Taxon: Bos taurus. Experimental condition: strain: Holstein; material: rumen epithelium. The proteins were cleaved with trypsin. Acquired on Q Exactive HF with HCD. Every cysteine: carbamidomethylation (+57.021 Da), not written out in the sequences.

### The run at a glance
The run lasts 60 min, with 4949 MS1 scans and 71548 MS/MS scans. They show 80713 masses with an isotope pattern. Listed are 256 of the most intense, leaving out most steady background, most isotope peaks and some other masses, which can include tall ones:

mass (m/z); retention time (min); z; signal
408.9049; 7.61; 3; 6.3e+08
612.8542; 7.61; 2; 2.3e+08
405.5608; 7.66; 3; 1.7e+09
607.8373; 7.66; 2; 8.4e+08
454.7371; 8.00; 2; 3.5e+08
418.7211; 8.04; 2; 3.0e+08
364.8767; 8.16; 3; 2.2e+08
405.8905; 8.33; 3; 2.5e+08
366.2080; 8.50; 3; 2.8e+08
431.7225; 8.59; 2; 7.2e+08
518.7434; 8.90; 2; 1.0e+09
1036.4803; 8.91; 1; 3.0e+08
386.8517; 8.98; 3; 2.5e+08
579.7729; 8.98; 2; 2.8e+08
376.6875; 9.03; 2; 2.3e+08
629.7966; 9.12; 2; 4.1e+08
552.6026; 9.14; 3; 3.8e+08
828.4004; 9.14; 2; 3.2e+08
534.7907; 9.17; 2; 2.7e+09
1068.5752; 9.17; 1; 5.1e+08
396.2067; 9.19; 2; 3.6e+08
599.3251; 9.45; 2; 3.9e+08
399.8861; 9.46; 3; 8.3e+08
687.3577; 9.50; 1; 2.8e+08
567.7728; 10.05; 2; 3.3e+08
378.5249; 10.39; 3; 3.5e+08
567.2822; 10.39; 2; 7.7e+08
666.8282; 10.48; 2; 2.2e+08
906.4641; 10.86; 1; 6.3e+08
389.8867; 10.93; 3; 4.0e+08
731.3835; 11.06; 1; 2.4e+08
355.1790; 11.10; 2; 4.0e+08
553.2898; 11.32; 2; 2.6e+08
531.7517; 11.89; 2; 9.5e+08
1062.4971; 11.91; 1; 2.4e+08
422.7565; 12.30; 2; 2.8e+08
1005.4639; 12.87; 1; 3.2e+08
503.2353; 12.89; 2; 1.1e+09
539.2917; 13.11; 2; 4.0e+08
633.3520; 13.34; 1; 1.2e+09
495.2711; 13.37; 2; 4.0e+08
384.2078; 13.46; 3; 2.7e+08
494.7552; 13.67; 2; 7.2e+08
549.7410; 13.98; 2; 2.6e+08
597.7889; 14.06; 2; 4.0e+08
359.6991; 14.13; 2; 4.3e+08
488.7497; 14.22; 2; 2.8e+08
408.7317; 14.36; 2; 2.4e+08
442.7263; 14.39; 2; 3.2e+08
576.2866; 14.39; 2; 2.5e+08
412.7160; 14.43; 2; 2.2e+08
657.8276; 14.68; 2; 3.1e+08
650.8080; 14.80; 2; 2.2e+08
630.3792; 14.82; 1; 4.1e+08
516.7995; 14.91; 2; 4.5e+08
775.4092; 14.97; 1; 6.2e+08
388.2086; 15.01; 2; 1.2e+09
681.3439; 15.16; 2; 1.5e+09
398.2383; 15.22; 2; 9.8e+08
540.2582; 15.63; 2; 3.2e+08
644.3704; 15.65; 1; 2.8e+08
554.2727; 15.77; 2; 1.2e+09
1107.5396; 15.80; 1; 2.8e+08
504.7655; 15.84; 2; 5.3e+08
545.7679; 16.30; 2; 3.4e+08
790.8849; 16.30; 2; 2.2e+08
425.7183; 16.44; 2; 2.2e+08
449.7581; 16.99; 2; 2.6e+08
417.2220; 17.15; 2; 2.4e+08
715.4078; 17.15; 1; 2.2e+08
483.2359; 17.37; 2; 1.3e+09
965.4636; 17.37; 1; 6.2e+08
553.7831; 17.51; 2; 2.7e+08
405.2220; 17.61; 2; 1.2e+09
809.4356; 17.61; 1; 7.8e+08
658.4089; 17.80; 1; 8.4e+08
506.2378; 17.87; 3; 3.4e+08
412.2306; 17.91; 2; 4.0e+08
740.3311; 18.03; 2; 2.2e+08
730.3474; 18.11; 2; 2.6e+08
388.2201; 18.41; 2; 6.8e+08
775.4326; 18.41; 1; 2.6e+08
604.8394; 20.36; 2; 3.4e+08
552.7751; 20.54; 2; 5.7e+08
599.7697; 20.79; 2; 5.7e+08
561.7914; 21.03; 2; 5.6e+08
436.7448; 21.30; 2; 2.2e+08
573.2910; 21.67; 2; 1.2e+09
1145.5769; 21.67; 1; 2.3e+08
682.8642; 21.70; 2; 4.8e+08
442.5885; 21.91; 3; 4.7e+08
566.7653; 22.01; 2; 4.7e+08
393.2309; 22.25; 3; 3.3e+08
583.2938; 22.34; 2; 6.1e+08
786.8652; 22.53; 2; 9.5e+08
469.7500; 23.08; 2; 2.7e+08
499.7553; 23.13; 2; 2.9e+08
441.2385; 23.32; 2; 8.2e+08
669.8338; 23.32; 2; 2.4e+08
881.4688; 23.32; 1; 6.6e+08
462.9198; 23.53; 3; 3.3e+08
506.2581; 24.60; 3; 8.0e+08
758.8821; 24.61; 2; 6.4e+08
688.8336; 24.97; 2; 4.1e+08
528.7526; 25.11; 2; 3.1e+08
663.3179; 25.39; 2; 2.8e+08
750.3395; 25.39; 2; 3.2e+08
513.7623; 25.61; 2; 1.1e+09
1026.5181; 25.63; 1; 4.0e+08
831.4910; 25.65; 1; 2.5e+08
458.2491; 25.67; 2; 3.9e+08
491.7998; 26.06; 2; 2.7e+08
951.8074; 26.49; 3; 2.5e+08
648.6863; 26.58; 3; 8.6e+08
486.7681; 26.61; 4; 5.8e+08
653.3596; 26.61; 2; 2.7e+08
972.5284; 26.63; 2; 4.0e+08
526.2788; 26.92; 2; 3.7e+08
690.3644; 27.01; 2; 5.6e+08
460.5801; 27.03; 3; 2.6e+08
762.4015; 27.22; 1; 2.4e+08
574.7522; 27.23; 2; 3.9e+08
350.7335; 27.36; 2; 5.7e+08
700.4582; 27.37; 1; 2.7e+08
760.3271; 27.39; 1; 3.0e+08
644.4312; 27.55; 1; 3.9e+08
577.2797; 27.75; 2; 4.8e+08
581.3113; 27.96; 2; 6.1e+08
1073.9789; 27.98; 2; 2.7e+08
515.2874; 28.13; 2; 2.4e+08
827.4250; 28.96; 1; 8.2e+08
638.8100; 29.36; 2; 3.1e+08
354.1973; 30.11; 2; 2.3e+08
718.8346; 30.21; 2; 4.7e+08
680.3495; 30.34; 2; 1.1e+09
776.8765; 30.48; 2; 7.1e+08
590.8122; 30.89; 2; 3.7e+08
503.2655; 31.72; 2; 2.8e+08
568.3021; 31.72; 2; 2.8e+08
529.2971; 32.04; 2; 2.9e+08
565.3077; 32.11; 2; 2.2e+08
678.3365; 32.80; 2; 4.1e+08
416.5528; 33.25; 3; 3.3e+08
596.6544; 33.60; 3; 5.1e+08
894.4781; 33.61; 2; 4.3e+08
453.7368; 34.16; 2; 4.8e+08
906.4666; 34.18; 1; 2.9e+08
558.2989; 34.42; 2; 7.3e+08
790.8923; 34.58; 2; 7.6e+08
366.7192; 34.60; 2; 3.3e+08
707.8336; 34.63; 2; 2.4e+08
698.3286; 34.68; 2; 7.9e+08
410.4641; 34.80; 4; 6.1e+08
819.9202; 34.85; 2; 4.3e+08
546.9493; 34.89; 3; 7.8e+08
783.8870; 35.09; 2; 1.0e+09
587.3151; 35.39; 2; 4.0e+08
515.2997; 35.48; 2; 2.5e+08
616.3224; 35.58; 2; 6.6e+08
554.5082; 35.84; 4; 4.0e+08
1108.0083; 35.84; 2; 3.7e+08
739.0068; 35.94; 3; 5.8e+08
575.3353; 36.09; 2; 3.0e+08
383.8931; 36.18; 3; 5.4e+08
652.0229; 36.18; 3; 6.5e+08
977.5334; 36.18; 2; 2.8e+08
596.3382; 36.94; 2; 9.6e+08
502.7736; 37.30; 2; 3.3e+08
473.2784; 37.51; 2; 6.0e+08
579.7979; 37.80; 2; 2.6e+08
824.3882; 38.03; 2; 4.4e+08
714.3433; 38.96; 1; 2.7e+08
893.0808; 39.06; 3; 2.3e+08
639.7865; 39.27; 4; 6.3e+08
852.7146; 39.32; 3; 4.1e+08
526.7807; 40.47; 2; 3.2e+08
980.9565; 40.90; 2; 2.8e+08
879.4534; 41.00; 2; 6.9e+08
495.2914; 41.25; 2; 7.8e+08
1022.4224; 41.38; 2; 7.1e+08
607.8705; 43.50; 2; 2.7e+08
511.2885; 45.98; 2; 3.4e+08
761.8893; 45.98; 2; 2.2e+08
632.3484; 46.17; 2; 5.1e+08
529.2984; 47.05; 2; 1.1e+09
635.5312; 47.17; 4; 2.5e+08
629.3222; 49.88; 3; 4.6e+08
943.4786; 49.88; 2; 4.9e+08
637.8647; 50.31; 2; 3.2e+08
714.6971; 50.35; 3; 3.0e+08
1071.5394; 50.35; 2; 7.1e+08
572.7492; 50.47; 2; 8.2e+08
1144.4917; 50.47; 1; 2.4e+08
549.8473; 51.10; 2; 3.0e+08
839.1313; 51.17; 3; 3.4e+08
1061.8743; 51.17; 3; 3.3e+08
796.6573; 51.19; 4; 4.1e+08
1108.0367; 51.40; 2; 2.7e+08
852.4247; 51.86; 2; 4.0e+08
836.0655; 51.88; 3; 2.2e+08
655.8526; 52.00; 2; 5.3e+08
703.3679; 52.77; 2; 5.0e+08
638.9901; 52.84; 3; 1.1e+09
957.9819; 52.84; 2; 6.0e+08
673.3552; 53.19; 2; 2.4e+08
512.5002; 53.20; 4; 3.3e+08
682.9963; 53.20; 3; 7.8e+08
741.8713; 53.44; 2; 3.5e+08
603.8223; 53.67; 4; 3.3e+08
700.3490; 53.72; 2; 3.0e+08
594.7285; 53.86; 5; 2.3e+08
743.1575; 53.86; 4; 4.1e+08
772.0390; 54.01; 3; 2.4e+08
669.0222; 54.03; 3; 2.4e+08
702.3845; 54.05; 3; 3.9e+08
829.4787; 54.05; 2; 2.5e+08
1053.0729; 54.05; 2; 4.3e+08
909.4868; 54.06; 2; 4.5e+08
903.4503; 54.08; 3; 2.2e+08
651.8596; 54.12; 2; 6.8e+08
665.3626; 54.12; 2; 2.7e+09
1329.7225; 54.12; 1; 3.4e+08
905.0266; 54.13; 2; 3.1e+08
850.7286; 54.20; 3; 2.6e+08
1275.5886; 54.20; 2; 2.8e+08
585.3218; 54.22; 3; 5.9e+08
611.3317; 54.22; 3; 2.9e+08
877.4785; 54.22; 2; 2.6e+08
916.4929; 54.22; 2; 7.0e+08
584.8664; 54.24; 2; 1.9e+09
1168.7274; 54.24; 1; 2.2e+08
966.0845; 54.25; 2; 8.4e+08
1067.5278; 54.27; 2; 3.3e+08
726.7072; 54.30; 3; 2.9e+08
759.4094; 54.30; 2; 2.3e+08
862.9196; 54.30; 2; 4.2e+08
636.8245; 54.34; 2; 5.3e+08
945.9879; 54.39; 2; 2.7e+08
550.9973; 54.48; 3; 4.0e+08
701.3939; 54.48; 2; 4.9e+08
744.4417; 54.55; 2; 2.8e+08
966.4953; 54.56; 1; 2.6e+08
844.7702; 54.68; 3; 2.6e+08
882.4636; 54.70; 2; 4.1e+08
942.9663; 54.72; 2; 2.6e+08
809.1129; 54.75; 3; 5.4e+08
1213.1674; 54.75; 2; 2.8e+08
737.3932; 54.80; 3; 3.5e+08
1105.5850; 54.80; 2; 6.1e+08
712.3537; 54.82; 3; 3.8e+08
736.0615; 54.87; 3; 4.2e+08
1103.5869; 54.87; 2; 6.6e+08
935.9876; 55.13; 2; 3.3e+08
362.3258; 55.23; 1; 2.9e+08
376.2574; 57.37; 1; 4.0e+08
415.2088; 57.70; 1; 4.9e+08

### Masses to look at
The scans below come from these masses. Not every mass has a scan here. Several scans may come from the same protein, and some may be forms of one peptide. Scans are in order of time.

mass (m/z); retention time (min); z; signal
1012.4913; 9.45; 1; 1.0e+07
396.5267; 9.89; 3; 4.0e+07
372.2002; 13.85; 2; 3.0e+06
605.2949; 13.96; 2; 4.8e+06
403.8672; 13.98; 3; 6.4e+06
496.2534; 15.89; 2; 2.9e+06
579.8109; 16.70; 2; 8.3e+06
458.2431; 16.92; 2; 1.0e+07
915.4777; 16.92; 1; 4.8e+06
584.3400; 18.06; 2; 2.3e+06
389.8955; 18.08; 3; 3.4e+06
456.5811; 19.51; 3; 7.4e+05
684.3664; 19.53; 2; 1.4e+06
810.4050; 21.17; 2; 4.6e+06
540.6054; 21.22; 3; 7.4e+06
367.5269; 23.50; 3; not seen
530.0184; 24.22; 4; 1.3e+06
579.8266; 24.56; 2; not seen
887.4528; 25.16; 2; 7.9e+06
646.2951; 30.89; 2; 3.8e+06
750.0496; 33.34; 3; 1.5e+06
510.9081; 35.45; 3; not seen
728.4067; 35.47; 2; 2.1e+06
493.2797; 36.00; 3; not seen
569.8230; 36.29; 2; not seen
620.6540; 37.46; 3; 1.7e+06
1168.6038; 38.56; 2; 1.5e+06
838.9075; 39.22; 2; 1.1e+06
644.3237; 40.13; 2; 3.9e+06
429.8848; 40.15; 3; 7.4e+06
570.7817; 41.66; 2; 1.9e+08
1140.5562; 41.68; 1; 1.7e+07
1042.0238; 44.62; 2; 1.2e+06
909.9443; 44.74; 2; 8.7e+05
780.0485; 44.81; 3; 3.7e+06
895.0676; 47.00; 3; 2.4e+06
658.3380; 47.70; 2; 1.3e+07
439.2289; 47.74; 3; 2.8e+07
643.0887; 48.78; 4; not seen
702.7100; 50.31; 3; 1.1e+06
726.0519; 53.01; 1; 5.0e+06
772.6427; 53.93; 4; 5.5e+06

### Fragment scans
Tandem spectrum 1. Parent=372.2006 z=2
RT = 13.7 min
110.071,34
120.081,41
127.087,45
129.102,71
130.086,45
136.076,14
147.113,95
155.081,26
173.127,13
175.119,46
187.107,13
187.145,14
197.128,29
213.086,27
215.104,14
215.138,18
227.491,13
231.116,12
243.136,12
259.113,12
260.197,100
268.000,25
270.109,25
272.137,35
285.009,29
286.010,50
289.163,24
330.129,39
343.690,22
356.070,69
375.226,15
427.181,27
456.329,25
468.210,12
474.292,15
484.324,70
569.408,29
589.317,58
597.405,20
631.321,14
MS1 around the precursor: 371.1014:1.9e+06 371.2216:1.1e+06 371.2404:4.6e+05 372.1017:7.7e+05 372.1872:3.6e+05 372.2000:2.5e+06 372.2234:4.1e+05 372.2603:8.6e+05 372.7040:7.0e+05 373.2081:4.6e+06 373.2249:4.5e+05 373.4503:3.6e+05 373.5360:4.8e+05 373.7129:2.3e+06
Labelled peaks: 147.113 y1; 260.197 y2; 375.226 y3; 474.292 y4; 589.317 y5; 343.690 y6^2+; 155.081 b2; 270.109 b3; 129.102 y1-H2O; 130.086 y1-NH3; 127.087 a2; 330.129 int DVD; 427.181 int PDVD
Sequences that fit:
1) GPDVDIK, confident
Protein: AHNAK nucleoprotein (AHNAK, A0A3Q1NE82)

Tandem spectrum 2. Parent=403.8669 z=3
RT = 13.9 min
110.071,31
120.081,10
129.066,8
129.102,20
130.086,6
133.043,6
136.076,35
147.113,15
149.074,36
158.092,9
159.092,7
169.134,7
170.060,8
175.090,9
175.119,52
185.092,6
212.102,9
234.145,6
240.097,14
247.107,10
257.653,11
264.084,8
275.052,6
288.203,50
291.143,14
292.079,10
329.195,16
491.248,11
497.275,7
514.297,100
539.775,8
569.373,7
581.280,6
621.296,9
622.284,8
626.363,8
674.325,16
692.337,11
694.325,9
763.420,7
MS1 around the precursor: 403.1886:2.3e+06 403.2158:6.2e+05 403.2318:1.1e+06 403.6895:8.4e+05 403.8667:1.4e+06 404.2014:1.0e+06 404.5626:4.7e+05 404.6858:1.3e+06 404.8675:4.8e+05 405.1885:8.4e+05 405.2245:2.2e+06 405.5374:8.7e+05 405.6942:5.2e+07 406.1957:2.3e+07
Labelled peaks: 147.113 y1; 626.363 y5; 763.420 y6; 491.248 y8^2+; 539.775 y9^2+; 129.102 y1-H2O; 130.086 y1-NH3; 110.071 H immonium
Sequences that fit:
1) MPSMHIQTHK, fairly confident
Protein: AHNAK nucleoprotein (AHNAK, A0A3Q1NE82)

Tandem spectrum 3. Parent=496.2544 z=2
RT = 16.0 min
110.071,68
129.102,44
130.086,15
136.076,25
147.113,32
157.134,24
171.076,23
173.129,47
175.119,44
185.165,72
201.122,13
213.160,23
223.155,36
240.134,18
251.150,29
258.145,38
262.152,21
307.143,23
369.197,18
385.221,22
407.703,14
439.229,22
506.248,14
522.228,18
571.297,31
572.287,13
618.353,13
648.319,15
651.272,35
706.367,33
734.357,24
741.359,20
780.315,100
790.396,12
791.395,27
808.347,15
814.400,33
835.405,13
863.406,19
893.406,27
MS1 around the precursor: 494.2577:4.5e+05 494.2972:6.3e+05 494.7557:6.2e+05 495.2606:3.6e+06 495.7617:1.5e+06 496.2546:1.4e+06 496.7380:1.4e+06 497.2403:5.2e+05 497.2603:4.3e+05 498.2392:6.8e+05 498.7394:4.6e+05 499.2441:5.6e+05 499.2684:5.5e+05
Labelled peaks: 147.113 y1; 307.143 y2; 741.359 y6; 251.150 b2; 572.287 b5; 129.102 y1-H2O; 130.086 y1-NH3; 223.155 a2; 110.071 H immonium; 136.076 Y immonium
Sequences that fit:
1) HLGYTLCK, confident
Protein: E3 ubiquitin-protein ligase HUWE1 (HUWE1, A0AAA9SGA6)

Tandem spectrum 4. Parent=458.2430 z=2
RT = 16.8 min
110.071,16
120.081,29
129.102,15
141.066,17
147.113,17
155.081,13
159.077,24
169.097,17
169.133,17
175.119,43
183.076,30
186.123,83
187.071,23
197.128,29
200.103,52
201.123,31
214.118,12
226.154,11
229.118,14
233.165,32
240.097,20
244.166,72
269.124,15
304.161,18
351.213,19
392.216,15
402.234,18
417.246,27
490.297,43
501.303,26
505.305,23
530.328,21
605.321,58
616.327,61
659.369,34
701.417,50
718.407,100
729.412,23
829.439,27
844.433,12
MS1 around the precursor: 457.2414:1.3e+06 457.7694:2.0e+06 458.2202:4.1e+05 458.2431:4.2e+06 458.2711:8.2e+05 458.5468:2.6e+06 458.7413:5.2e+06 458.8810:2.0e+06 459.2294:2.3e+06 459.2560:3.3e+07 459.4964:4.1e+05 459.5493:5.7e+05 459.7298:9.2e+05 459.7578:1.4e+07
Labelled peaks: 147.113 y1; 244.166 y2; 402.234 y4; 501.303 y5; 616.327 y6; 729.412 y7; 844.433 y8; 187.071 b2; 129.102 y1-H2O; 226.154 y2-H2O; 159.077 a2
Sequences that fit:
1) ADIDVSAPK, confident
Protein: AHNAK nucleoprotein (AHNAK, A0A3Q1NE82)

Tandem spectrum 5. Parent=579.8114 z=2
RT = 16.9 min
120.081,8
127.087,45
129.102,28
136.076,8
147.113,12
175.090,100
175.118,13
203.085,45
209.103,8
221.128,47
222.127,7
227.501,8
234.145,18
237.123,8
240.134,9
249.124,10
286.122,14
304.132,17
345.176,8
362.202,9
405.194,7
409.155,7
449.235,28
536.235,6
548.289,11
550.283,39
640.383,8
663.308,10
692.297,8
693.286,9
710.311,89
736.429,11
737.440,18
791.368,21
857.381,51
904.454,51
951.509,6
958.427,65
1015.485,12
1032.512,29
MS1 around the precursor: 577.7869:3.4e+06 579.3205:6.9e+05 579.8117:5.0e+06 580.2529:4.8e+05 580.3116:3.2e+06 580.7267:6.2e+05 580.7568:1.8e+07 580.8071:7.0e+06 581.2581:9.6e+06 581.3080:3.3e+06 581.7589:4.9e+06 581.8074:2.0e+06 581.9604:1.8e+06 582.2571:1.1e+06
Labelled peaks: none made
Sequences that fit: none found
Part of the spectrum fits: AMTFCTSQSK, charge 2, m/z 580.76; its peaks: 147.113 y1; 203.085 b2; 234.145 y2; 304.132 b3; 362.202 y3; 449.235 y4; 550.283 y5; 710.311 y6; 857.381 y7; 958.427 y8

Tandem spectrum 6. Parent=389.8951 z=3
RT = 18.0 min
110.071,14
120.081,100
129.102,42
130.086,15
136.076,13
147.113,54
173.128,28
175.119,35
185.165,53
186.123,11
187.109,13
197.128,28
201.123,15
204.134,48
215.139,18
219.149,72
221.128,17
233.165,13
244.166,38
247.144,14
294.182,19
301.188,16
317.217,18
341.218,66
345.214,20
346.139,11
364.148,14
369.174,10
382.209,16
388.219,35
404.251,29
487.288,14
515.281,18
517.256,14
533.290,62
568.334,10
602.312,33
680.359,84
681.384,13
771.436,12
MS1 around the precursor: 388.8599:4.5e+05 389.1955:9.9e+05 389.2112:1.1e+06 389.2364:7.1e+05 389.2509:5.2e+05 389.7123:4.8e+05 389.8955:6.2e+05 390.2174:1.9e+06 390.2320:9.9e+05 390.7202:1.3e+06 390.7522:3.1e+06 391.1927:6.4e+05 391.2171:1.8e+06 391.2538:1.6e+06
Labelled peaks: 147.113 y1; 244.166 y2; 301.188 y3; 388.219 y4; 487.288 y5; 602.312 y6; 129.102 y1-H2O; 130.086 y1-NH3; 197.128 b4-NH3^2+; 369.174 int PGVD
Sequences that fit:
1) IKAPGVDVSGPK, confident
Protein: AHNAK nucleoprotein (AHNAK, A0A3Q1NE82)

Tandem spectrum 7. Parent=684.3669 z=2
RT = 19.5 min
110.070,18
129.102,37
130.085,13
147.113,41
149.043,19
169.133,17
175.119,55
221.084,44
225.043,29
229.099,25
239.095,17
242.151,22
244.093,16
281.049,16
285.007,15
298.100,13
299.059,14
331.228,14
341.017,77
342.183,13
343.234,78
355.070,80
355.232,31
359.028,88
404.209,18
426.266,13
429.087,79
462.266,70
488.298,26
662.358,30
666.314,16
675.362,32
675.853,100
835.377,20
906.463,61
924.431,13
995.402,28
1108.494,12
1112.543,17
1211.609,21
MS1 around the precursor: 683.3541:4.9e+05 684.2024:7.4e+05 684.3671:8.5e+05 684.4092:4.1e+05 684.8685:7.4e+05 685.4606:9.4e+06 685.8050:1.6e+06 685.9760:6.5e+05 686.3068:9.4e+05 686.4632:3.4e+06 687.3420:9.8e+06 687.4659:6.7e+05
Labelled peaks: 175.119 y1; 462.266 y4; 1112.543 y10; 1211.609 y11; 906.463 b8; 675.362 precursor-H2O^2+; 675.853 precursor-NH3^2+
Sequences that fit:
1) RVTAYTVDVTSR, fairly confident
Protein: AHNAK nucleoprotein (AHNAK, A0A3Q1NE82)

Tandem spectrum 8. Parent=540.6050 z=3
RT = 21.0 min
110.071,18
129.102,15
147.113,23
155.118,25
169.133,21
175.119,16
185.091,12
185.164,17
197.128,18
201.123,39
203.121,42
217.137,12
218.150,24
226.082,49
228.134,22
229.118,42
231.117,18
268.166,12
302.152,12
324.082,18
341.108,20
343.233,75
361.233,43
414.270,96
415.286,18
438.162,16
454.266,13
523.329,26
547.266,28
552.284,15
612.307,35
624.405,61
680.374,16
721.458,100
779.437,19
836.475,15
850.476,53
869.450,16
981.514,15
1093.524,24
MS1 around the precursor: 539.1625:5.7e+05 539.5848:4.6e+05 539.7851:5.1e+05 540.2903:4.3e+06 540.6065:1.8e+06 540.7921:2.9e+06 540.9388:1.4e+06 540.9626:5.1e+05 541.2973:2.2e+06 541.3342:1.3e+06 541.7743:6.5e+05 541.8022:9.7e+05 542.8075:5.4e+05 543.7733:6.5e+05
Labelled peaks: 147.113 y1; 552.284 y6; 1093.524 y11; 547.266 y11^2+; 229.118 b2; 129.102 y1-H2O; 201.123 a2; 110.071 H immonium
Sequences that fit:
1) VEVQAPDTDIHGPGGK, fairly confident
Protein: AHNAK nucleoprotein (AHNAK, A0A3Q1NE82)

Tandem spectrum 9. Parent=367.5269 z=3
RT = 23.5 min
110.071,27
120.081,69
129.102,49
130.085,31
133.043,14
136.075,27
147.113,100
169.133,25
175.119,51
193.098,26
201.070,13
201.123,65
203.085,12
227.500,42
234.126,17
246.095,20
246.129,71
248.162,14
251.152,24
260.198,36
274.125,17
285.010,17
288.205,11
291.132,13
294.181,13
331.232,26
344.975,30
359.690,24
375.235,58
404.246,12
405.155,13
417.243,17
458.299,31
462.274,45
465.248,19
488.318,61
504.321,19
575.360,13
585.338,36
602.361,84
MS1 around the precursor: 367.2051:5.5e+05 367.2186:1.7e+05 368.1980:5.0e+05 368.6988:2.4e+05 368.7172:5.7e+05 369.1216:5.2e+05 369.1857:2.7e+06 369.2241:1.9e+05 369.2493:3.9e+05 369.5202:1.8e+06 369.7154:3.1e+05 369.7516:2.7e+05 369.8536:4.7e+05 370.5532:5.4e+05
Labelled peaks: none made
Sequences that fit: no peptide assigned

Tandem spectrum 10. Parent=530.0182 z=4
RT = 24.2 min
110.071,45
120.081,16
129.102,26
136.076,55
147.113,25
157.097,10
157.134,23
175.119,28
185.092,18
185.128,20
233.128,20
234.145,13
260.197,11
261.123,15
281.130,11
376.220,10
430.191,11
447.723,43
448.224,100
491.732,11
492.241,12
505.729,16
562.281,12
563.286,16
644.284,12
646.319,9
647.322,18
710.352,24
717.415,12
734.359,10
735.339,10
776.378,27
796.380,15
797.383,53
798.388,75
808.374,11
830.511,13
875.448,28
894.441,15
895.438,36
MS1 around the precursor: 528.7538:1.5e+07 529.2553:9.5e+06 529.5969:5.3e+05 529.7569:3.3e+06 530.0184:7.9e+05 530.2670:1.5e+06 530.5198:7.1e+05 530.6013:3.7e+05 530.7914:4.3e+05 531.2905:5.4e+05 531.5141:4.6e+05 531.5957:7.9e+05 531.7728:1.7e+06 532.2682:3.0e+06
Labelled peaks: 147.113 y1; 260.197 y2; 717.415 y6; 505.729 b9^2+; 644.284 b11^2+; 129.102 y1-H2O; 735.339 b13-H2O^2+; 110.071 H immonium; 136.076 Y immonium
Sequences that fit:
1) HGEQHVGQHYNISIQELK, fairly confident
Protein: Small ribosomal subunit protein mS29 (DAP3, P82922)

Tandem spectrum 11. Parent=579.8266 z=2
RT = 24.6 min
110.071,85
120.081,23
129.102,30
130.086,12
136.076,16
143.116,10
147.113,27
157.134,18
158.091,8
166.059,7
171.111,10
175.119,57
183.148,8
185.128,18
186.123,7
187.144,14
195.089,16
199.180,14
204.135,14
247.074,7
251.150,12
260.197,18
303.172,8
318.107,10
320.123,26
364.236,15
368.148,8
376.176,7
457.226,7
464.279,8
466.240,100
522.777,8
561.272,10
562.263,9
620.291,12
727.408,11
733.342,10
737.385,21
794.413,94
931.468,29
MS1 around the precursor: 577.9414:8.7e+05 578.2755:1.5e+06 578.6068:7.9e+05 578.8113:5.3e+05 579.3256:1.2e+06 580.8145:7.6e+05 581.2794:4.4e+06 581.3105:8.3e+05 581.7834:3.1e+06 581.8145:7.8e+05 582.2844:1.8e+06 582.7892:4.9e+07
Labelled peaks: 175.119 y1; 303.172 y2; 737.385 y6; 794.413 y7; 931.468 y8; 466.240 y8^2+; 522.777 y9^2+; 364.236 b3; 158.091 y1-NH3; 457.226 y8-H2O^2+; 199.180 a2; 195.089 int HG; 251.150 int LH; 110.071 H immonium; 120.081 F immonium
Sequences that fit:
1) ILHGSSLFQR isolated at M+1, confident
Protein: Polyribonucleotide nucleotidyltransferase 1, mitochondrial (PNPT1, A0AAA9T7E7)

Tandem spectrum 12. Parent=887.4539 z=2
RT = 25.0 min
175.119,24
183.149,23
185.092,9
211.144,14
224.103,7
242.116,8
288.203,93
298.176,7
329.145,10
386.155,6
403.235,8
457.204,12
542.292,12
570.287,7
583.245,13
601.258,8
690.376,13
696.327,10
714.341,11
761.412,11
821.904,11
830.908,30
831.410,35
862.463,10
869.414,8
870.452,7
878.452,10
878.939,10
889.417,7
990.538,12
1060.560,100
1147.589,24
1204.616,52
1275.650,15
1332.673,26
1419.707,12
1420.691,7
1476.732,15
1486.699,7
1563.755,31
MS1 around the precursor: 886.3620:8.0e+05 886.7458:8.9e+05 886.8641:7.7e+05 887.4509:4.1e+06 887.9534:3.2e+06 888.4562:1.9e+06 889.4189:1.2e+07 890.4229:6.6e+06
Labelled peaks: 175.119 y1; 288.203 y2; 690.376 y6; 761.412 y7; 862.463 y8; 1060.560 y10; 1147.589 y11; 1204.616 y12; 1275.650 y13; 1332.673 y14; 1419.707 y15; 1476.732 y16; 1563.755 y17; 830.908 y18^2+; 211.144 b2; 298.176 b3; 570.287 b7; 714.341 b9; 1486.699 b17; 821.904 y18-H2O^2+; 696.327 b9-H2O; 183.149 a2; 542.292 a7; 878.452 precursor-H2O^2+; 878.939 precursor-NH3^2+; 185.092 int PS; 329.145 int PSGS; 457.204 int PSGSGA; 831.410 y18^2+ isotope
Sequences that fit:
1) LPSGSGAGSPTTASTVDIR, confident
Protein: AHNAK nucleoprotein (AHNAK, A0A3Q1NE82)

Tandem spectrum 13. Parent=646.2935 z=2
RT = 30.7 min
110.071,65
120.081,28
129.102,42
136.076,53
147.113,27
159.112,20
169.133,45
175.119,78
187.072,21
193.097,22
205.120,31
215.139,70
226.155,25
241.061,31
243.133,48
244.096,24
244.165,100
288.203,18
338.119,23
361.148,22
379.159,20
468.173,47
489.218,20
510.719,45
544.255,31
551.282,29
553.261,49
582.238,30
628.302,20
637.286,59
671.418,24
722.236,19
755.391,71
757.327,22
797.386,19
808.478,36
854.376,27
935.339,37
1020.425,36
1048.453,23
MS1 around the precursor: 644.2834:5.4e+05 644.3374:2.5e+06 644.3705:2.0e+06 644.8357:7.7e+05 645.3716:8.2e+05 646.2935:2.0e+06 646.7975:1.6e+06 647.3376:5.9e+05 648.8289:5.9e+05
Labelled peaks: 147.113 y1; 244.165 y2; 553.261 y10^2+; 187.072 b2; 244.096 b3; 722.236 b7; 935.339 b9; 129.102 y1-H2O; 226.155 y2-H2O; 544.255 y10-H2O^2+; 637.286 precursor-H2O^2+
Sequences that fit:
1) GEGPEVDVNLPK with a calcium ion in place of two protons (+37.947 Da); the site is not settled, fairly confident
Protein: AHNAK nucleoprotein (AHNAK, A0A3Q1NE82)

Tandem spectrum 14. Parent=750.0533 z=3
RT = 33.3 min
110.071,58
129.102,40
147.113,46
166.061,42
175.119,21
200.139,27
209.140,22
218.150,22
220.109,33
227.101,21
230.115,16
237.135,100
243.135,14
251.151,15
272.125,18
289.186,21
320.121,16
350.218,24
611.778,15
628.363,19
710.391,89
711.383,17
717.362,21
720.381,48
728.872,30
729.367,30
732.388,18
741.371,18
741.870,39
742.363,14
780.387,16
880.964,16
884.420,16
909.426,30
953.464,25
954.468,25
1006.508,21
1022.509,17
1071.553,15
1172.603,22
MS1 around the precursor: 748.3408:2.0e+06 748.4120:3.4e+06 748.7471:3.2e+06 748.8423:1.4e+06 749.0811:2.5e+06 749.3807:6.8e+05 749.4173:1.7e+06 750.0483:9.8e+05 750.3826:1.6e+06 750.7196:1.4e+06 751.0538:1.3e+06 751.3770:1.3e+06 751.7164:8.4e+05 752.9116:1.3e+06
Labelled peaks: 147.113 y1; 218.150 y2; 289.186 y3; 628.363 y6; 1006.508 y18^2+; 237.135 b2; 350.218 b3; 729.367 b13^2+; 129.102 y1-H2O; 200.139 y2-H2O; 209.140 a2; 110.071 H immonium
Sequences that fit:
1) VHLDIQVGEHTNNYPEIAAK, fairly confident
Protein: TMED4 protein (TMED4, A4FV10)

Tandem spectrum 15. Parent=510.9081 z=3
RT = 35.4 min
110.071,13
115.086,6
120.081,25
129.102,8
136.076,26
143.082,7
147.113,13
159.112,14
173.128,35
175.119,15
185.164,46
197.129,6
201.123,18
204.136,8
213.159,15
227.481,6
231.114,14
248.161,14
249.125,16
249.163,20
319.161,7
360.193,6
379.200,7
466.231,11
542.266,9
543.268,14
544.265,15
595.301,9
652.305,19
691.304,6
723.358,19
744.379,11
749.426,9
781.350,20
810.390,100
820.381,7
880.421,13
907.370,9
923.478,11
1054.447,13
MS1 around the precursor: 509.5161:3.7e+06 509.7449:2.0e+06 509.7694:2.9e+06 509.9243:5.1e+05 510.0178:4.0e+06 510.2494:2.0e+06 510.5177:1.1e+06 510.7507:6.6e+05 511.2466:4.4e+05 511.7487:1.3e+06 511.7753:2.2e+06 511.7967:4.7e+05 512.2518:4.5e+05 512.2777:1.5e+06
Labelled peaks: 147.113 y1; 691.304 y5; 907.370 y7; 1054.447 y8; 129.102 y1-H2O; 360.193 b3-H2O; 249.163 a2; 110.071 H immonium; 120.081 F immonium; 136.076 Y immonium
Sequences that fit:
1) LYTVFTDYEHDK, fairly confident
Protein: Polyribonucleotide nucleotidyltransferase 1, mitochondrial (PNPT1, A0AAA9T7E7)
Likely interfering peptide: VLSGALCFR, charge 2, m/z 511.78; its peaks: 175.119 y1; 213.159 b2; 595.301 y4; 723.358 y6; 810.390 y7; 923.478 y8

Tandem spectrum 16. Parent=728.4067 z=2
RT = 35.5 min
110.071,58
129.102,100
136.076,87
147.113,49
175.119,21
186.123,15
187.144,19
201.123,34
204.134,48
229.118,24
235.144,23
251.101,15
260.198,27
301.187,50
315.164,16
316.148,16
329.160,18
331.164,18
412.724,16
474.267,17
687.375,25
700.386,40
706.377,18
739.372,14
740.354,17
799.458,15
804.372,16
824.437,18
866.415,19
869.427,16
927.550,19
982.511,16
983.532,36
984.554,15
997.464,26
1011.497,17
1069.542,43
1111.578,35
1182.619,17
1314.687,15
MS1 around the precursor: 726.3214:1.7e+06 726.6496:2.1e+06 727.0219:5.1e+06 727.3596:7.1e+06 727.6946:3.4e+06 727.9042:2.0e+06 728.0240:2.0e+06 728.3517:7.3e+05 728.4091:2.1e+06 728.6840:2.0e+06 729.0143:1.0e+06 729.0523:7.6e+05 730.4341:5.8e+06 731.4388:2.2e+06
Labelled peaks: 147.113 y1; 260.198 y2; 700.386 y6; 799.458 y7; 927.550 y8; 229.118 b2; 129.102 y1-H2O; 201.123 a2
Sequences that fit:
1) VEGEIKVPDVELK isolated at M+1, confident
Protein: AHNAK nucleoprotein (AHNAK, A0A3Q1NE82)

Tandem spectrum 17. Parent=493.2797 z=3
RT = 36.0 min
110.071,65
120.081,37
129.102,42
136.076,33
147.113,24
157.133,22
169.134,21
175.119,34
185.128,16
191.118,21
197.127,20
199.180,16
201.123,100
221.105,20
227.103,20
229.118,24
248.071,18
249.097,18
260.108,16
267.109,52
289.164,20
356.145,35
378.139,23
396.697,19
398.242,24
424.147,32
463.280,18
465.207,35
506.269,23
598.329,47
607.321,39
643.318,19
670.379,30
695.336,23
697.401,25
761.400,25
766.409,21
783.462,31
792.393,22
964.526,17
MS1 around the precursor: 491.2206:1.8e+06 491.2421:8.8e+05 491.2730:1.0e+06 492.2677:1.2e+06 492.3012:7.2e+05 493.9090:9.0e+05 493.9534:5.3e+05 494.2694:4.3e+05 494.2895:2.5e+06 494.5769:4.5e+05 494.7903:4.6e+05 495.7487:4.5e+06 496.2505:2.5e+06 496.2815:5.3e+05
Labelled peaks: 147.113 y1; 398.242 y4; 229.118 b2; 129.102 y1-H2O; 201.123 a2
Sequences that fit:
1) LDIKGPEVDIPGPK, tentative
Protein: AHNAK nucleoprotein (AHNAK, A0A3Q1NE82), if the peptide is right
Likely interfering peptide: KGLEELLVGGSHLK, charge 3, m/z 493.96; its peaks: 598.329 y6; 670.379 b6; 697.401 y7; 783.462 b7

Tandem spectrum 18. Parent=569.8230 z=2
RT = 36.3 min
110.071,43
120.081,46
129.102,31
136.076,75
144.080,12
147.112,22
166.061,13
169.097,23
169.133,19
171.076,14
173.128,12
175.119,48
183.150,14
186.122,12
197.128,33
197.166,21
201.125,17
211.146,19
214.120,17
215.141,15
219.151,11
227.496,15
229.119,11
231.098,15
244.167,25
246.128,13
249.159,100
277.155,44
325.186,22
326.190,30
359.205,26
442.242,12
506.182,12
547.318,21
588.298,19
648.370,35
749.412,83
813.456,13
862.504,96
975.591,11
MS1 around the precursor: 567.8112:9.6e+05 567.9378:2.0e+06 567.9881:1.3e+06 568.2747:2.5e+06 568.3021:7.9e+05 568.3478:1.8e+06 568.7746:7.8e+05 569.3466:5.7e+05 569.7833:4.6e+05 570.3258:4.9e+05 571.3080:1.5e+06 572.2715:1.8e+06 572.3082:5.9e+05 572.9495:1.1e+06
Labelled peaks: 175.119 y1; 547.318 y5; 648.370 y6; 749.412 y7; 862.504 y8; 975.591 y9; 277.155 b2; 249.159 a2; 173.128 int LS-CO; 197.128 int LT-H2O; 201.125 int LS; 215.141 int LT; 136.076 Y immonium
Sequences that fit:
1) YLLTTTLSAR, confident
Protein: MYG1 exonuclease (MYG1, Q58DG1)

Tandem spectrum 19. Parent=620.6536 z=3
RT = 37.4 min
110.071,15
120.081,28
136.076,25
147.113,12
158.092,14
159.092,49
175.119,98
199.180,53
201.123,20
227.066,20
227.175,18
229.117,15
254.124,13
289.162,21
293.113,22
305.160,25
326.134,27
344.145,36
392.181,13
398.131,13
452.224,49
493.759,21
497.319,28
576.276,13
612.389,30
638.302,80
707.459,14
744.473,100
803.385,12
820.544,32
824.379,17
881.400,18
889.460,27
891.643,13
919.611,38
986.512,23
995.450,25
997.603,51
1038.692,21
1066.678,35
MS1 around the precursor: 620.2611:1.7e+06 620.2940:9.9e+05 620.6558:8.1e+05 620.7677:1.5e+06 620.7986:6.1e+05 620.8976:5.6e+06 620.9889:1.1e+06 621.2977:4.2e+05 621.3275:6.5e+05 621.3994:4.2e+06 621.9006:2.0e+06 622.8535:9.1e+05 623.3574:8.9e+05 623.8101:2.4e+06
Labelled peaks: 147.113 y1; 889.460 y9; 986.512 y10; 493.759 y10^2+; 576.276 b5; 201.123 y4-NH3^2+; 120.081 b2-H2O^2+
Sequences that fit:
1) KQGFDLNAPGGEIDASLK, tentative
Protein: AHNAK nucleoprotein (AHNAK, A0A3Q1NE82), if the peptide is right
Likely interfering peptide: EDGGGWWYNR, charge 2, m/z 620.26; its peaks: 175.119 y1; 289.162 y2; 452.224 y3; 638.302 y4; 824.379 y5; 881.400 y6; 995.450 y8

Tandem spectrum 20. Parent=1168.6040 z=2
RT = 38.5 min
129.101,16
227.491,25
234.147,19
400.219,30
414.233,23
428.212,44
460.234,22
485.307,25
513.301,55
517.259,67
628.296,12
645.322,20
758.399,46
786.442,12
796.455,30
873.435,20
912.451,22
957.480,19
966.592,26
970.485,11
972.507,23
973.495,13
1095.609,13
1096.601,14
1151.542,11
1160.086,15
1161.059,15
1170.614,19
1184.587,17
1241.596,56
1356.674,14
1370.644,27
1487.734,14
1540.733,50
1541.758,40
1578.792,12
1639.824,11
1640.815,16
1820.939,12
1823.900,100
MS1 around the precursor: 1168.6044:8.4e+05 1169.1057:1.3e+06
Labelled peaks: 234.147 y2; 460.234 y4; 517.259 y5; 645.322 y6; 758.399 y7; 873.435 y8; 972.507 y9; 1184.587 y11; 1241.596 y12; 1370.644 y13; 1540.733 y15; 1639.824 y16; 1823.900 y18; 912.451 y18^2+; 414.233 b4; 513.301 b5; 796.455 b8; 1095.609 b11; 1578.792 b16; 129.101 y1-H2O; 628.296 y6-NH3; 485.307 a5; 1160.086 precursor-NH3^2+; 400.219 int KGDV; 1640.815 y16 isotope
Sequences that fit:
1) IKGDVPSVGLEGPDVDLQGPESK, confident
Protein: AHNAK nucleoprotein (AHNAK, A0A3Q1NE82)

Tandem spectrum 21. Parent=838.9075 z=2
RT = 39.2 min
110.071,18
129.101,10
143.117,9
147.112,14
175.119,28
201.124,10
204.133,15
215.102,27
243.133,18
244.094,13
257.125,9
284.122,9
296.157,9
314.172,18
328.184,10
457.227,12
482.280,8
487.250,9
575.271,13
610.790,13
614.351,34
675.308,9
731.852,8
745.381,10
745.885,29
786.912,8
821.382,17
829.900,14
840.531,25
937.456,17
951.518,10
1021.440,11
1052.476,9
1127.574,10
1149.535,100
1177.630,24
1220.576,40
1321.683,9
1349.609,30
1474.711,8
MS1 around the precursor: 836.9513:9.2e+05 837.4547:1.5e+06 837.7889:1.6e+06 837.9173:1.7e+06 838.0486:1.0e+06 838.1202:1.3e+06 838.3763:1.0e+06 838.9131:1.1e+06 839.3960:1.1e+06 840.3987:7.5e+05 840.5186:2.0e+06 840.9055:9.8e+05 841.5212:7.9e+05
Labelled peaks: 147.112 y1; 204.133 y2; 487.250 y5; 937.456 y9; 1052.476 y10; 1149.535 y11; 575.271 y11^2+; 1220.576 y12; 610.790 y12^2+; 1349.609 y13; 675.308 y13^2+; 731.852 y14^2+; 215.102 b2; 328.184 b3; 457.227 b4; 129.101 y1-H2O; 829.900 precursor-H2O^2+; 201.124 int SL; 243.133 int IE; 284.122 int APD; 296.157 int IEA-H2O; 314.172 int IEA
Sequences that fit:
1) VDIEAPDVSLEGPEGK with a sodium ion in place of a proton (+21.982 Da); the site is not settled, fairly confident
Protein: AHNAK nucleoprotein (AHNAK, A0A3Q1NE82)

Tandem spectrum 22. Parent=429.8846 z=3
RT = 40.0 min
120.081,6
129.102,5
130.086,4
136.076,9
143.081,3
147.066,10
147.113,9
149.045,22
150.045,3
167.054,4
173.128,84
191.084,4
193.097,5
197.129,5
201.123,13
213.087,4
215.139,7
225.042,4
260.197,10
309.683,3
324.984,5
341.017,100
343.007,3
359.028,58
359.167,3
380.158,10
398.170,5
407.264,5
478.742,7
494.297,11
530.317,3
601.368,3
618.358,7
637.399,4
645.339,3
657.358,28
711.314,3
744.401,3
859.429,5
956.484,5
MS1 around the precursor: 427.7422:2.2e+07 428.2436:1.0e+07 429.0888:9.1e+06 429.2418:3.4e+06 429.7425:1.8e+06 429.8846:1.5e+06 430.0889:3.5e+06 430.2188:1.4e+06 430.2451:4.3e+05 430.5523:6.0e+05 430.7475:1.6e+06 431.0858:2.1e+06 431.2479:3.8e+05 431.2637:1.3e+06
Labelled peaks: 147.113 y1; 530.317 y4; 645.339 y5; 744.401 y6; 859.429 y7; 956.484 y8; 478.742 y8^2+; 201.123 b2; 129.102 y1-H2O; 130.086 y1-NH3; 173.128 a2; 711.314 int PDVDFH; 120.081 F immonium
Sequences that fit:
1) LSMPDVDFHVK, confident
Protein: AHNAK nucleoprotein (AHNAK, A0A3Q1NE82)

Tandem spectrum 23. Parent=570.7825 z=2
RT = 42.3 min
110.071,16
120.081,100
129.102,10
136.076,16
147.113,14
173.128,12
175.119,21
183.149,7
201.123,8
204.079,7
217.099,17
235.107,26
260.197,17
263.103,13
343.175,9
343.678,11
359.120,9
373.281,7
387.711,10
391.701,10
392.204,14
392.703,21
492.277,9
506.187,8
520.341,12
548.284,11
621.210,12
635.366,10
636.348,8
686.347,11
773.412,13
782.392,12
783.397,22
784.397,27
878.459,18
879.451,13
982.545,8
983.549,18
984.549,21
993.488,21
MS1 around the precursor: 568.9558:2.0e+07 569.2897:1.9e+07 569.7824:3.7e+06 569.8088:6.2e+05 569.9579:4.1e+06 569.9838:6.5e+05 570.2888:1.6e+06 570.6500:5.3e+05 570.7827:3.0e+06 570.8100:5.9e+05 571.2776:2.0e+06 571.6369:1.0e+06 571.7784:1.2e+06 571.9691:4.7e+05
Labelled peaks: 147.113 y1; 260.197 y2; 373.281 y3; 520.341 y4; 878.459 y7; 993.488 y8; 263.103 b2; 621.210 b5; 129.102 y1-H2O; 235.107 a2; 359.120 int DEN; 506.187 int DENF; 120.081 F immonium
Sequences that fit:
1) FDDENFILK, confident
Protein: Peptidyl-prolyl cis-trans isomerase A (PPIA, P62935) (or a close relative)

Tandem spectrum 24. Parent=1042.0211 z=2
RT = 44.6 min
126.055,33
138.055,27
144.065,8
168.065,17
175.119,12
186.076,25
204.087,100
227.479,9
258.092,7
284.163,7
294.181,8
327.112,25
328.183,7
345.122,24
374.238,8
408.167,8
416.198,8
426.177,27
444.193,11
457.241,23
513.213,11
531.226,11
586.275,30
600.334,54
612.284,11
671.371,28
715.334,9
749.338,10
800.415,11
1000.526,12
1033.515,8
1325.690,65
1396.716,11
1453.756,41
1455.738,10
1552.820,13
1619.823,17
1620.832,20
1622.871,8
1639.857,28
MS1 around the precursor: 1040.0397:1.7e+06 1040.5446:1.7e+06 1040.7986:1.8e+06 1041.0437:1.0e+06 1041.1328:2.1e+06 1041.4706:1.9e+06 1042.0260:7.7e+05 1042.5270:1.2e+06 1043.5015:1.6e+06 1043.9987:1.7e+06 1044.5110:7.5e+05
Labelled peaks: 374.238 y4; 600.334 y6; 671.371 y7; 800.415 y8; 1000.526 y10; 1325.690 y13; 1396.716 y14; 1453.756 y15; 1552.820 y16; 1639.857 y17; 258.092 b2; 345.122 b3; 444.193 b4; 531.226 b5; 327.112 b3-H2O; 426.177 b4-H2O; 513.213 b5-H2O; 612.284 b6-H2O; 416.198 a4; 1033.515 precursor-NH3^2+
Sequences that fit:
1) CPSVSVGAPDLSLEAPEGGIK, confident
Protein: AHNAK nucleoprotein (AHNAK, A0A3Q1NE82)

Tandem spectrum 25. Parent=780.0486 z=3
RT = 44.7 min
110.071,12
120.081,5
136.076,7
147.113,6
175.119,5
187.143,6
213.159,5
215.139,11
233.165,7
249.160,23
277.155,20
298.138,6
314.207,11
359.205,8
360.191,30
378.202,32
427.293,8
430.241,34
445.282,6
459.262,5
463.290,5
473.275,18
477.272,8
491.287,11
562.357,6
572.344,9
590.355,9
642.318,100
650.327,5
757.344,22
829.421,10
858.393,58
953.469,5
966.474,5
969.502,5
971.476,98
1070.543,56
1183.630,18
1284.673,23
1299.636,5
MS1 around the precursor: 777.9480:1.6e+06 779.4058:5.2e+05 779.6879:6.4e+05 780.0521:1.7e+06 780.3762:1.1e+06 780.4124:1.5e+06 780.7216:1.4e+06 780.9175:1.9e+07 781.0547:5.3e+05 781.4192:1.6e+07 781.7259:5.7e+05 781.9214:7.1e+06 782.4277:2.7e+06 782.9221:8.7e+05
Labelled peaks: 147.113 y1; 829.421 y7; 966.474 y8; 298.138 b3; 110.071 H immonium
Sequences that fit:
1) APEIHLDAPDVDVHGPDWNLK, tentative
Protein: AHNAK nucleoprotein (AHNAK, A0A3Q1NE82), if the peptide is right

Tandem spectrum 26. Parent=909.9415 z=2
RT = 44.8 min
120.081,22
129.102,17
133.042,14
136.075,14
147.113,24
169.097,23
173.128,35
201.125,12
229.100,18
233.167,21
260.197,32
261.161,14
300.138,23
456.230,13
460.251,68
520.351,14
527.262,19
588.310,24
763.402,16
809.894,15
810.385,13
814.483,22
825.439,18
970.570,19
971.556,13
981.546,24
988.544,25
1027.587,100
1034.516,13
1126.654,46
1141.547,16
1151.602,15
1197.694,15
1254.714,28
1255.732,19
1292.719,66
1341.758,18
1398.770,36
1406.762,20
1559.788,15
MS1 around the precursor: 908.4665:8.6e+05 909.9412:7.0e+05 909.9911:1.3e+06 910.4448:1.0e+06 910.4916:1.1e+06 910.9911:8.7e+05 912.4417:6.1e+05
Compared with scan 23, the neutral mass is about 678.32 Da heavier. Recurring here: that scan's y1, y2 and y4.
Labelled peaks: 147.113 y1; 260.197 y2; 520.351 y4; 1141.547 y9; 809.894 y13^2+; 201.125 b2; 129.102 y1-H2O; 173.128 a2; 120.081 F immonium; 136.075 Y immonium
Sequences that fit:
1) SIYGEKFDDEN(deam)FILK, leaning
Protein: Peptidyl-prolyl cis-trans isomerase A (PPIA, P62935), if the peptide is right

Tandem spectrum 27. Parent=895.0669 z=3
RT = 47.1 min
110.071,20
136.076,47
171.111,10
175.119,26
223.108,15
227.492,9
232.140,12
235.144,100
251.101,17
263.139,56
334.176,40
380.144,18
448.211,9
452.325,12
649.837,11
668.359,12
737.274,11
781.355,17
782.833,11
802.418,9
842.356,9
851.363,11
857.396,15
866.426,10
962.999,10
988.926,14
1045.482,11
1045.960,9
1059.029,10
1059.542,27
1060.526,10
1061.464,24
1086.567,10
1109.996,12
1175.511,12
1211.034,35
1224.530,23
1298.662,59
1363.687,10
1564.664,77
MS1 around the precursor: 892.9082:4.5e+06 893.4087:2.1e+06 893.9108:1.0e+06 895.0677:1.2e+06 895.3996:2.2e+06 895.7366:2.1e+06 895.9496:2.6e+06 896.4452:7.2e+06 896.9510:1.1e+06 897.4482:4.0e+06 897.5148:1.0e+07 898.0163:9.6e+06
Labelled peaks: 175.119 y1; 448.211 y4; 737.274 y6; 1061.464 y9; 1224.530 y10; 1564.664 y14; 782.833 y14^2+; 851.363 y15^2+; 988.926 y18^2+; 1045.482 y19^2+; 1109.996 y20^2+; 1175.511 y21^2+; 1211.034 y22^2+; 263.139 b2; 334.176 b3; 842.356 y15-H2O^2+; 235.144 a2; 171.111 int VA; 110.071 H immonium; 136.076 Y immonium
Sequences that fit:
1) YVAMELGFAHPGADYPNICEGTDR, confident
Protein: Uridine phosphorylase (UPP1, A5PJH9)

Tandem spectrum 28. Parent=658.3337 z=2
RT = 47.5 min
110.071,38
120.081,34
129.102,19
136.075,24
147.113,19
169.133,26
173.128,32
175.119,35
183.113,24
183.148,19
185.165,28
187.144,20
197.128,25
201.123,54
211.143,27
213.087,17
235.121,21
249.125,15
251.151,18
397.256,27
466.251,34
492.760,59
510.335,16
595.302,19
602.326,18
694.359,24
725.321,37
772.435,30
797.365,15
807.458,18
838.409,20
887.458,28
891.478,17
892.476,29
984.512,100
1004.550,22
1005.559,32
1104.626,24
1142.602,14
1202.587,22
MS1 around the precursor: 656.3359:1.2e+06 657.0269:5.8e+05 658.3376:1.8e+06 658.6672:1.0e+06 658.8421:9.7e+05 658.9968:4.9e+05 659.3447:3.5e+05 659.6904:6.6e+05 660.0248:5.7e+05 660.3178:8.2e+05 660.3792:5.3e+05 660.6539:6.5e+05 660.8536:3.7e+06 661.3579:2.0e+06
Labelled peaks: 147.113 y1; 397.256 y3; 510.335 y4; 772.435 y6; 887.458 y7; 984.512 y8; 492.760 y8^2+; 1202.587 y10; 201.123 b2; 129.102 y1-H2O; 183.113 b2-H2O; 173.128 a2; 213.087 int PD; 251.151 int LH; 725.321 int PDFDLH; 110.071 H immonium; 120.081 F immonium
Sequences that fit:
1) ISMPDFDLHLK, fairly confident
Protein: AHNAK nucleoprotein (AHNAK, A0A3Q1NE82)

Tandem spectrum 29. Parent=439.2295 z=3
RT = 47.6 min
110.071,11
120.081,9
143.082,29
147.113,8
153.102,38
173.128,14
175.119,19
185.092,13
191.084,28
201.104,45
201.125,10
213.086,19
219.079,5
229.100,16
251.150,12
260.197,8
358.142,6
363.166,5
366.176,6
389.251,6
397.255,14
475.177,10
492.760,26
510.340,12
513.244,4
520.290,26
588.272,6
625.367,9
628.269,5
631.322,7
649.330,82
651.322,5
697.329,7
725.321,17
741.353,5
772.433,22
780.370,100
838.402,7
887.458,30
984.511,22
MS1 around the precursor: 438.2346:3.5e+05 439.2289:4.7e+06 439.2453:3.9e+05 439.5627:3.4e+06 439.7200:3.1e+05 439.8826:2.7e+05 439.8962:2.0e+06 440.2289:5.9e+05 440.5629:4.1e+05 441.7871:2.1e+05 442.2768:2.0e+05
The same neutral mass as scan 28, at another charge and at about the same time. The peaks in common include that scan's b2, y1, y3, y4, y6, y7, y8 and y8^2+.
Labelled peaks: 147.113 y1; 260.197 y2; 397.255 y3; 510.340 y4; 625.367 y5; 772.433 y6; 887.458 y7; 984.511 y8; 492.760 y8^2+; 201.125 b2; 173.128 a2; 366.176 int DLH; 513.244 int FDLH; 725.321 int PDFDLH; 110.071 H immonium; 120.081 F immonium
Sequences that fit:
1) ISMPDFDLHLK, confident
Protein: AHNAK nucleoprotein (AHNAK, A0A3Q1NE82)

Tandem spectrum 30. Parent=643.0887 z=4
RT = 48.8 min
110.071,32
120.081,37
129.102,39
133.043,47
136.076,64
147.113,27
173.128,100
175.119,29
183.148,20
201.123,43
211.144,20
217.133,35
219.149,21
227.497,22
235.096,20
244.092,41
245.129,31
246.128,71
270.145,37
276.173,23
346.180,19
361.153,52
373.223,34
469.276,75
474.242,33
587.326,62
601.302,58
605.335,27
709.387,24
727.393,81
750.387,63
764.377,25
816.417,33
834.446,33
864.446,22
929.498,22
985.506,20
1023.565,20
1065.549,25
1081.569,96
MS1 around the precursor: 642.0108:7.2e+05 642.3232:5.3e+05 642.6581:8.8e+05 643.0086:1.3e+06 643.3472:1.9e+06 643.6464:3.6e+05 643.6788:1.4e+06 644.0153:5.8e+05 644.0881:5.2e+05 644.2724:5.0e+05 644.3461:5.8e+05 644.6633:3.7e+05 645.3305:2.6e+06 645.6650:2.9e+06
Labelled peaks: 147.113 y1; 469.276 y5; 1081.569 y10; 605.335 y11^2+; 727.393 y13^2+; 709.387 y19^3+; 129.102 y1-H2O; 201.123 y2-NH3; 361.153 int SLC; 373.223 int PFK; 120.081 F immonium; 133.043 C(cam) immonium
Sequences that fit:
1) APSMGAKSLCIPFKPLCELPPGAK, fairly confident
Protein: Bifunctional glutamate/proline--tRNA ligase (EPRS1, A0AAA9TMZ2)

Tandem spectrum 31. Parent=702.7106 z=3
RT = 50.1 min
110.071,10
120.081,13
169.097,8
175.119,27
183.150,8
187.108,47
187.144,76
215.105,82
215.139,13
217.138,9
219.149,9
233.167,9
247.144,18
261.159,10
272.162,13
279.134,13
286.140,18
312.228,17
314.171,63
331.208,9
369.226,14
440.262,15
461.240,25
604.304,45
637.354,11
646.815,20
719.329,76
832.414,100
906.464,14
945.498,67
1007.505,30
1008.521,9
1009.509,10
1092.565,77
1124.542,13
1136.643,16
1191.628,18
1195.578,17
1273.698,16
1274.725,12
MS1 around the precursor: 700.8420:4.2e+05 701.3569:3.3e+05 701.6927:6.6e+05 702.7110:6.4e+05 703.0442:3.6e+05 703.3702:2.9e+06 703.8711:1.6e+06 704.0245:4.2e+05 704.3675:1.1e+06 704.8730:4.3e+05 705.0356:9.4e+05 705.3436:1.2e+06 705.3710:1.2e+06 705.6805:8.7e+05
Labelled peaks: 175.119 y1; 369.226 y3; 1136.643 y11; 1273.698 y12; 637.354 y12^2+; 215.139 b2; 272.162 b3; 187.144 a2; 110.071 H immonium
Sequences that fit:
1) TIGVMTMVHGDNVGLVLPPR, fairly confident
Protein: Bifunctional glutamate/proline--tRNA ligase (EPRS1, A0AAA9TMZ2)
Likely interfering peptide: DVVFLIDGSEGVR, charge 2, m/z 703.37; its peaks: 215.105 b2; 314.171 b3; 331.208 y3; 461.240 b4; 604.304 y6; 719.329 y7; 832.414 y8; 945.498 y9; 1092.565 y10

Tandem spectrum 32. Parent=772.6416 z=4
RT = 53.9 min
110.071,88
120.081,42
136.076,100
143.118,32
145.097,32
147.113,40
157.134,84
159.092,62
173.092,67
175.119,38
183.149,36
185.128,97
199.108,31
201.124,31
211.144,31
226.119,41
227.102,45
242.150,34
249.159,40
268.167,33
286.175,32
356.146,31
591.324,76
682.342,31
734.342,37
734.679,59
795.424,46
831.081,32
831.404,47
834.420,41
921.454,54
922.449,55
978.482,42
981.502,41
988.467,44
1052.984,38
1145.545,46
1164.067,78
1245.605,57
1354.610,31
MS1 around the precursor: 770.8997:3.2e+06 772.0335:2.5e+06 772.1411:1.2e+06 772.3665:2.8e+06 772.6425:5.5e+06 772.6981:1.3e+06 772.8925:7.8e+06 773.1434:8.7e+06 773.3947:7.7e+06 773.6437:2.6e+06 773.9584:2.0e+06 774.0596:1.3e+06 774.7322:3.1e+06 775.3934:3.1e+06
Labelled peaks: 147.113 y1; 682.342 y6; 795.424 y7; 981.502 y8; 978.482 y16^2+; 1164.067 y20^2+; 1245.605 y21^2+; 185.128 b2; 286.175 b3; 268.167 b3-H2O; 157.134 a2; 145.097 int AT-CO; 173.092 int AT; 242.150 int AGL; 110.071 H immonium; 120.081 F immonium; 136.076 Y immonium; 159.092 W immonium
Sequences that fit:
1) IATAAGLYGSNLLEHTEIDHWLEFSATK, fairly confident
Protein: Bifunctional glutamate/proline--tRNA ligase (EPRS1, A0AAA9TMZ2)
Likely interfering peptide: LPEEWSQWLSHSGWPGYVR, charge 3, m/z 772.04; its peaks: 175.119 y1; 211.144 b2; 591.324 y5; 834.420 y7; 921.454 y8; 1145.545 y10

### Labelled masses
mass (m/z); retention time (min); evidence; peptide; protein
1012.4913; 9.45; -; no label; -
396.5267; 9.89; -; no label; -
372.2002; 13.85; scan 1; GPDVDIK; AHNAK
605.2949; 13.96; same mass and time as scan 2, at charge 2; MPSMHIQTHK; AHNAK
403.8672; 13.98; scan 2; MPSMHIQTHK; AHNAK
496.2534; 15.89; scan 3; HLGYTLCK; HUWE1
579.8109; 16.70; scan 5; no label; -
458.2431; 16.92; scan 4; ADIDVSAPK; AHNAK
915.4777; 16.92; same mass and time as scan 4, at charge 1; ADIDVSAPK; AHNAK
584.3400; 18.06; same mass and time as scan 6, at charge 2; IKAPGVDVSGPK; AHNAK
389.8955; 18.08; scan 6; IKAPGVDVSGPK; AHNAK
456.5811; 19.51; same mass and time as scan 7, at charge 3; RVTAYTVDVTSR; AHNAK
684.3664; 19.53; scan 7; RVTAYTVDVTSR; AHNAK
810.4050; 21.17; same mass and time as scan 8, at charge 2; VEVQAPDTDIHGPGGK; AHNAK
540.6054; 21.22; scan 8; VEVQAPDTDIHGPGGK; AHNAK
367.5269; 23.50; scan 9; no label; -
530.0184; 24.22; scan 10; HGEQHVGQHYNISIQELK; DAP3
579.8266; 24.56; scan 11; ILHGSSLFQR isolated at M+1; PNPT1
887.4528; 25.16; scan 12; LPSGSGAGSPTTASTVDIR; AHNAK
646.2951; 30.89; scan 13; GEGPEVDVNLPK, carrying a calcium ion in place of two protons (+37.947 Da) at an undetermined site; AHNAK
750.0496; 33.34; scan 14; VHLDIQVGEHTNNYPEIAAK; TMED4
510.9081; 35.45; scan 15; LYTVFTDYEHDK; PNPT1
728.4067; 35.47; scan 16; VEGEIKVPDVELK isolated at M+1; AHNAK
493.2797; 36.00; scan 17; LDIKGPEVDIPGPK (uncertain); AHNAK, if the peptide is right
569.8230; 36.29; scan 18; YLLTTTLSAR; MYG1
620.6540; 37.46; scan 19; KQGFDLNAPGGEIDASLK (uncertain); AHNAK, if the peptide is right
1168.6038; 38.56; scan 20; IKGDVPSVGLEGPDVDLQGPESK; AHNAK
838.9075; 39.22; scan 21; VDIEAPDVSLEGPEGK, carrying a sodium ion in place of a proton (+21.982 Da) at an undetermined site; AHNAK
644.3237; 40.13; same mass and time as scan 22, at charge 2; LSMPDVDFHVK; AHNAK
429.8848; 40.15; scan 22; LSMPDVDFHVK; AHNAK
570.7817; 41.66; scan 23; FDDENFILK; PPIA (or a close relative)
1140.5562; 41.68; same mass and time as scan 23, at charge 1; FDDENFILK; PPIA (or a close relative)
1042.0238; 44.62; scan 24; CPSVSVGAPDLSLEAPEGGIK; AHNAK
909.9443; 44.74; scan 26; SIYGEKFDDEN(deam)FILK (uncertain); PPIA, if the peptide is right
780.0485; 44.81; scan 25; APEIHLDAPDVDVHGPDWNLK (uncertain); AHNAK, if the peptide is right
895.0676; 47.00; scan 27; YVAMELGFAHPGADYPNICEGTDR; UPP1
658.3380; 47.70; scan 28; ISMPDFDLHLK; AHNAK
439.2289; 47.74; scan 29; ISMPDFDLHLK; AHNAK
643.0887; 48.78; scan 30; APSMGAKSLCIPFKPLCELPPGAK; EPRS1
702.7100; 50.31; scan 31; TIGVMTMVHGDNVGLVLPPR; EPRS1
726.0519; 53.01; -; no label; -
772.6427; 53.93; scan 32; IATAAGLYGSNLLEHTEIDHWLEFSATK; EPRS1

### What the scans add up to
- Scans 1, 2, 4, 6, 7, 8, 12, 13, 16, 20, 21, 22, 24, 28 and 29: 14 peptides of AHNAK nucleoprotein (AHNAK, A0A3Q1NE82). These scans cover residues 157-168, 209-227, 415-430, 699-709, 845-857, 894-905, 1164-1179, 1612-1618, 1827-1836, 2503-2513, 2717-2725, 4887-4898, 4952-4974 and 5124-5144 of its 5640 residues. Scans 17, 19 and 25 may belong here too.
- Scans 11 and 15: 2 peptides of Polyribonucleotide nucleotidyltransferase 1, mitochondrial (PNPT1, A0AAA9T7E7). These scans cover residues 282-293 and 366-375 of its 770 residues.
- Scans 30, 31 and 32: 3 peptides of Bifunctional glutamate/proline--tRNA ligase (EPRS1, A0AAA9TMZ2). These scans cover residues 61-88, 1285-1304 and 1477-1500 of its 1518 residues.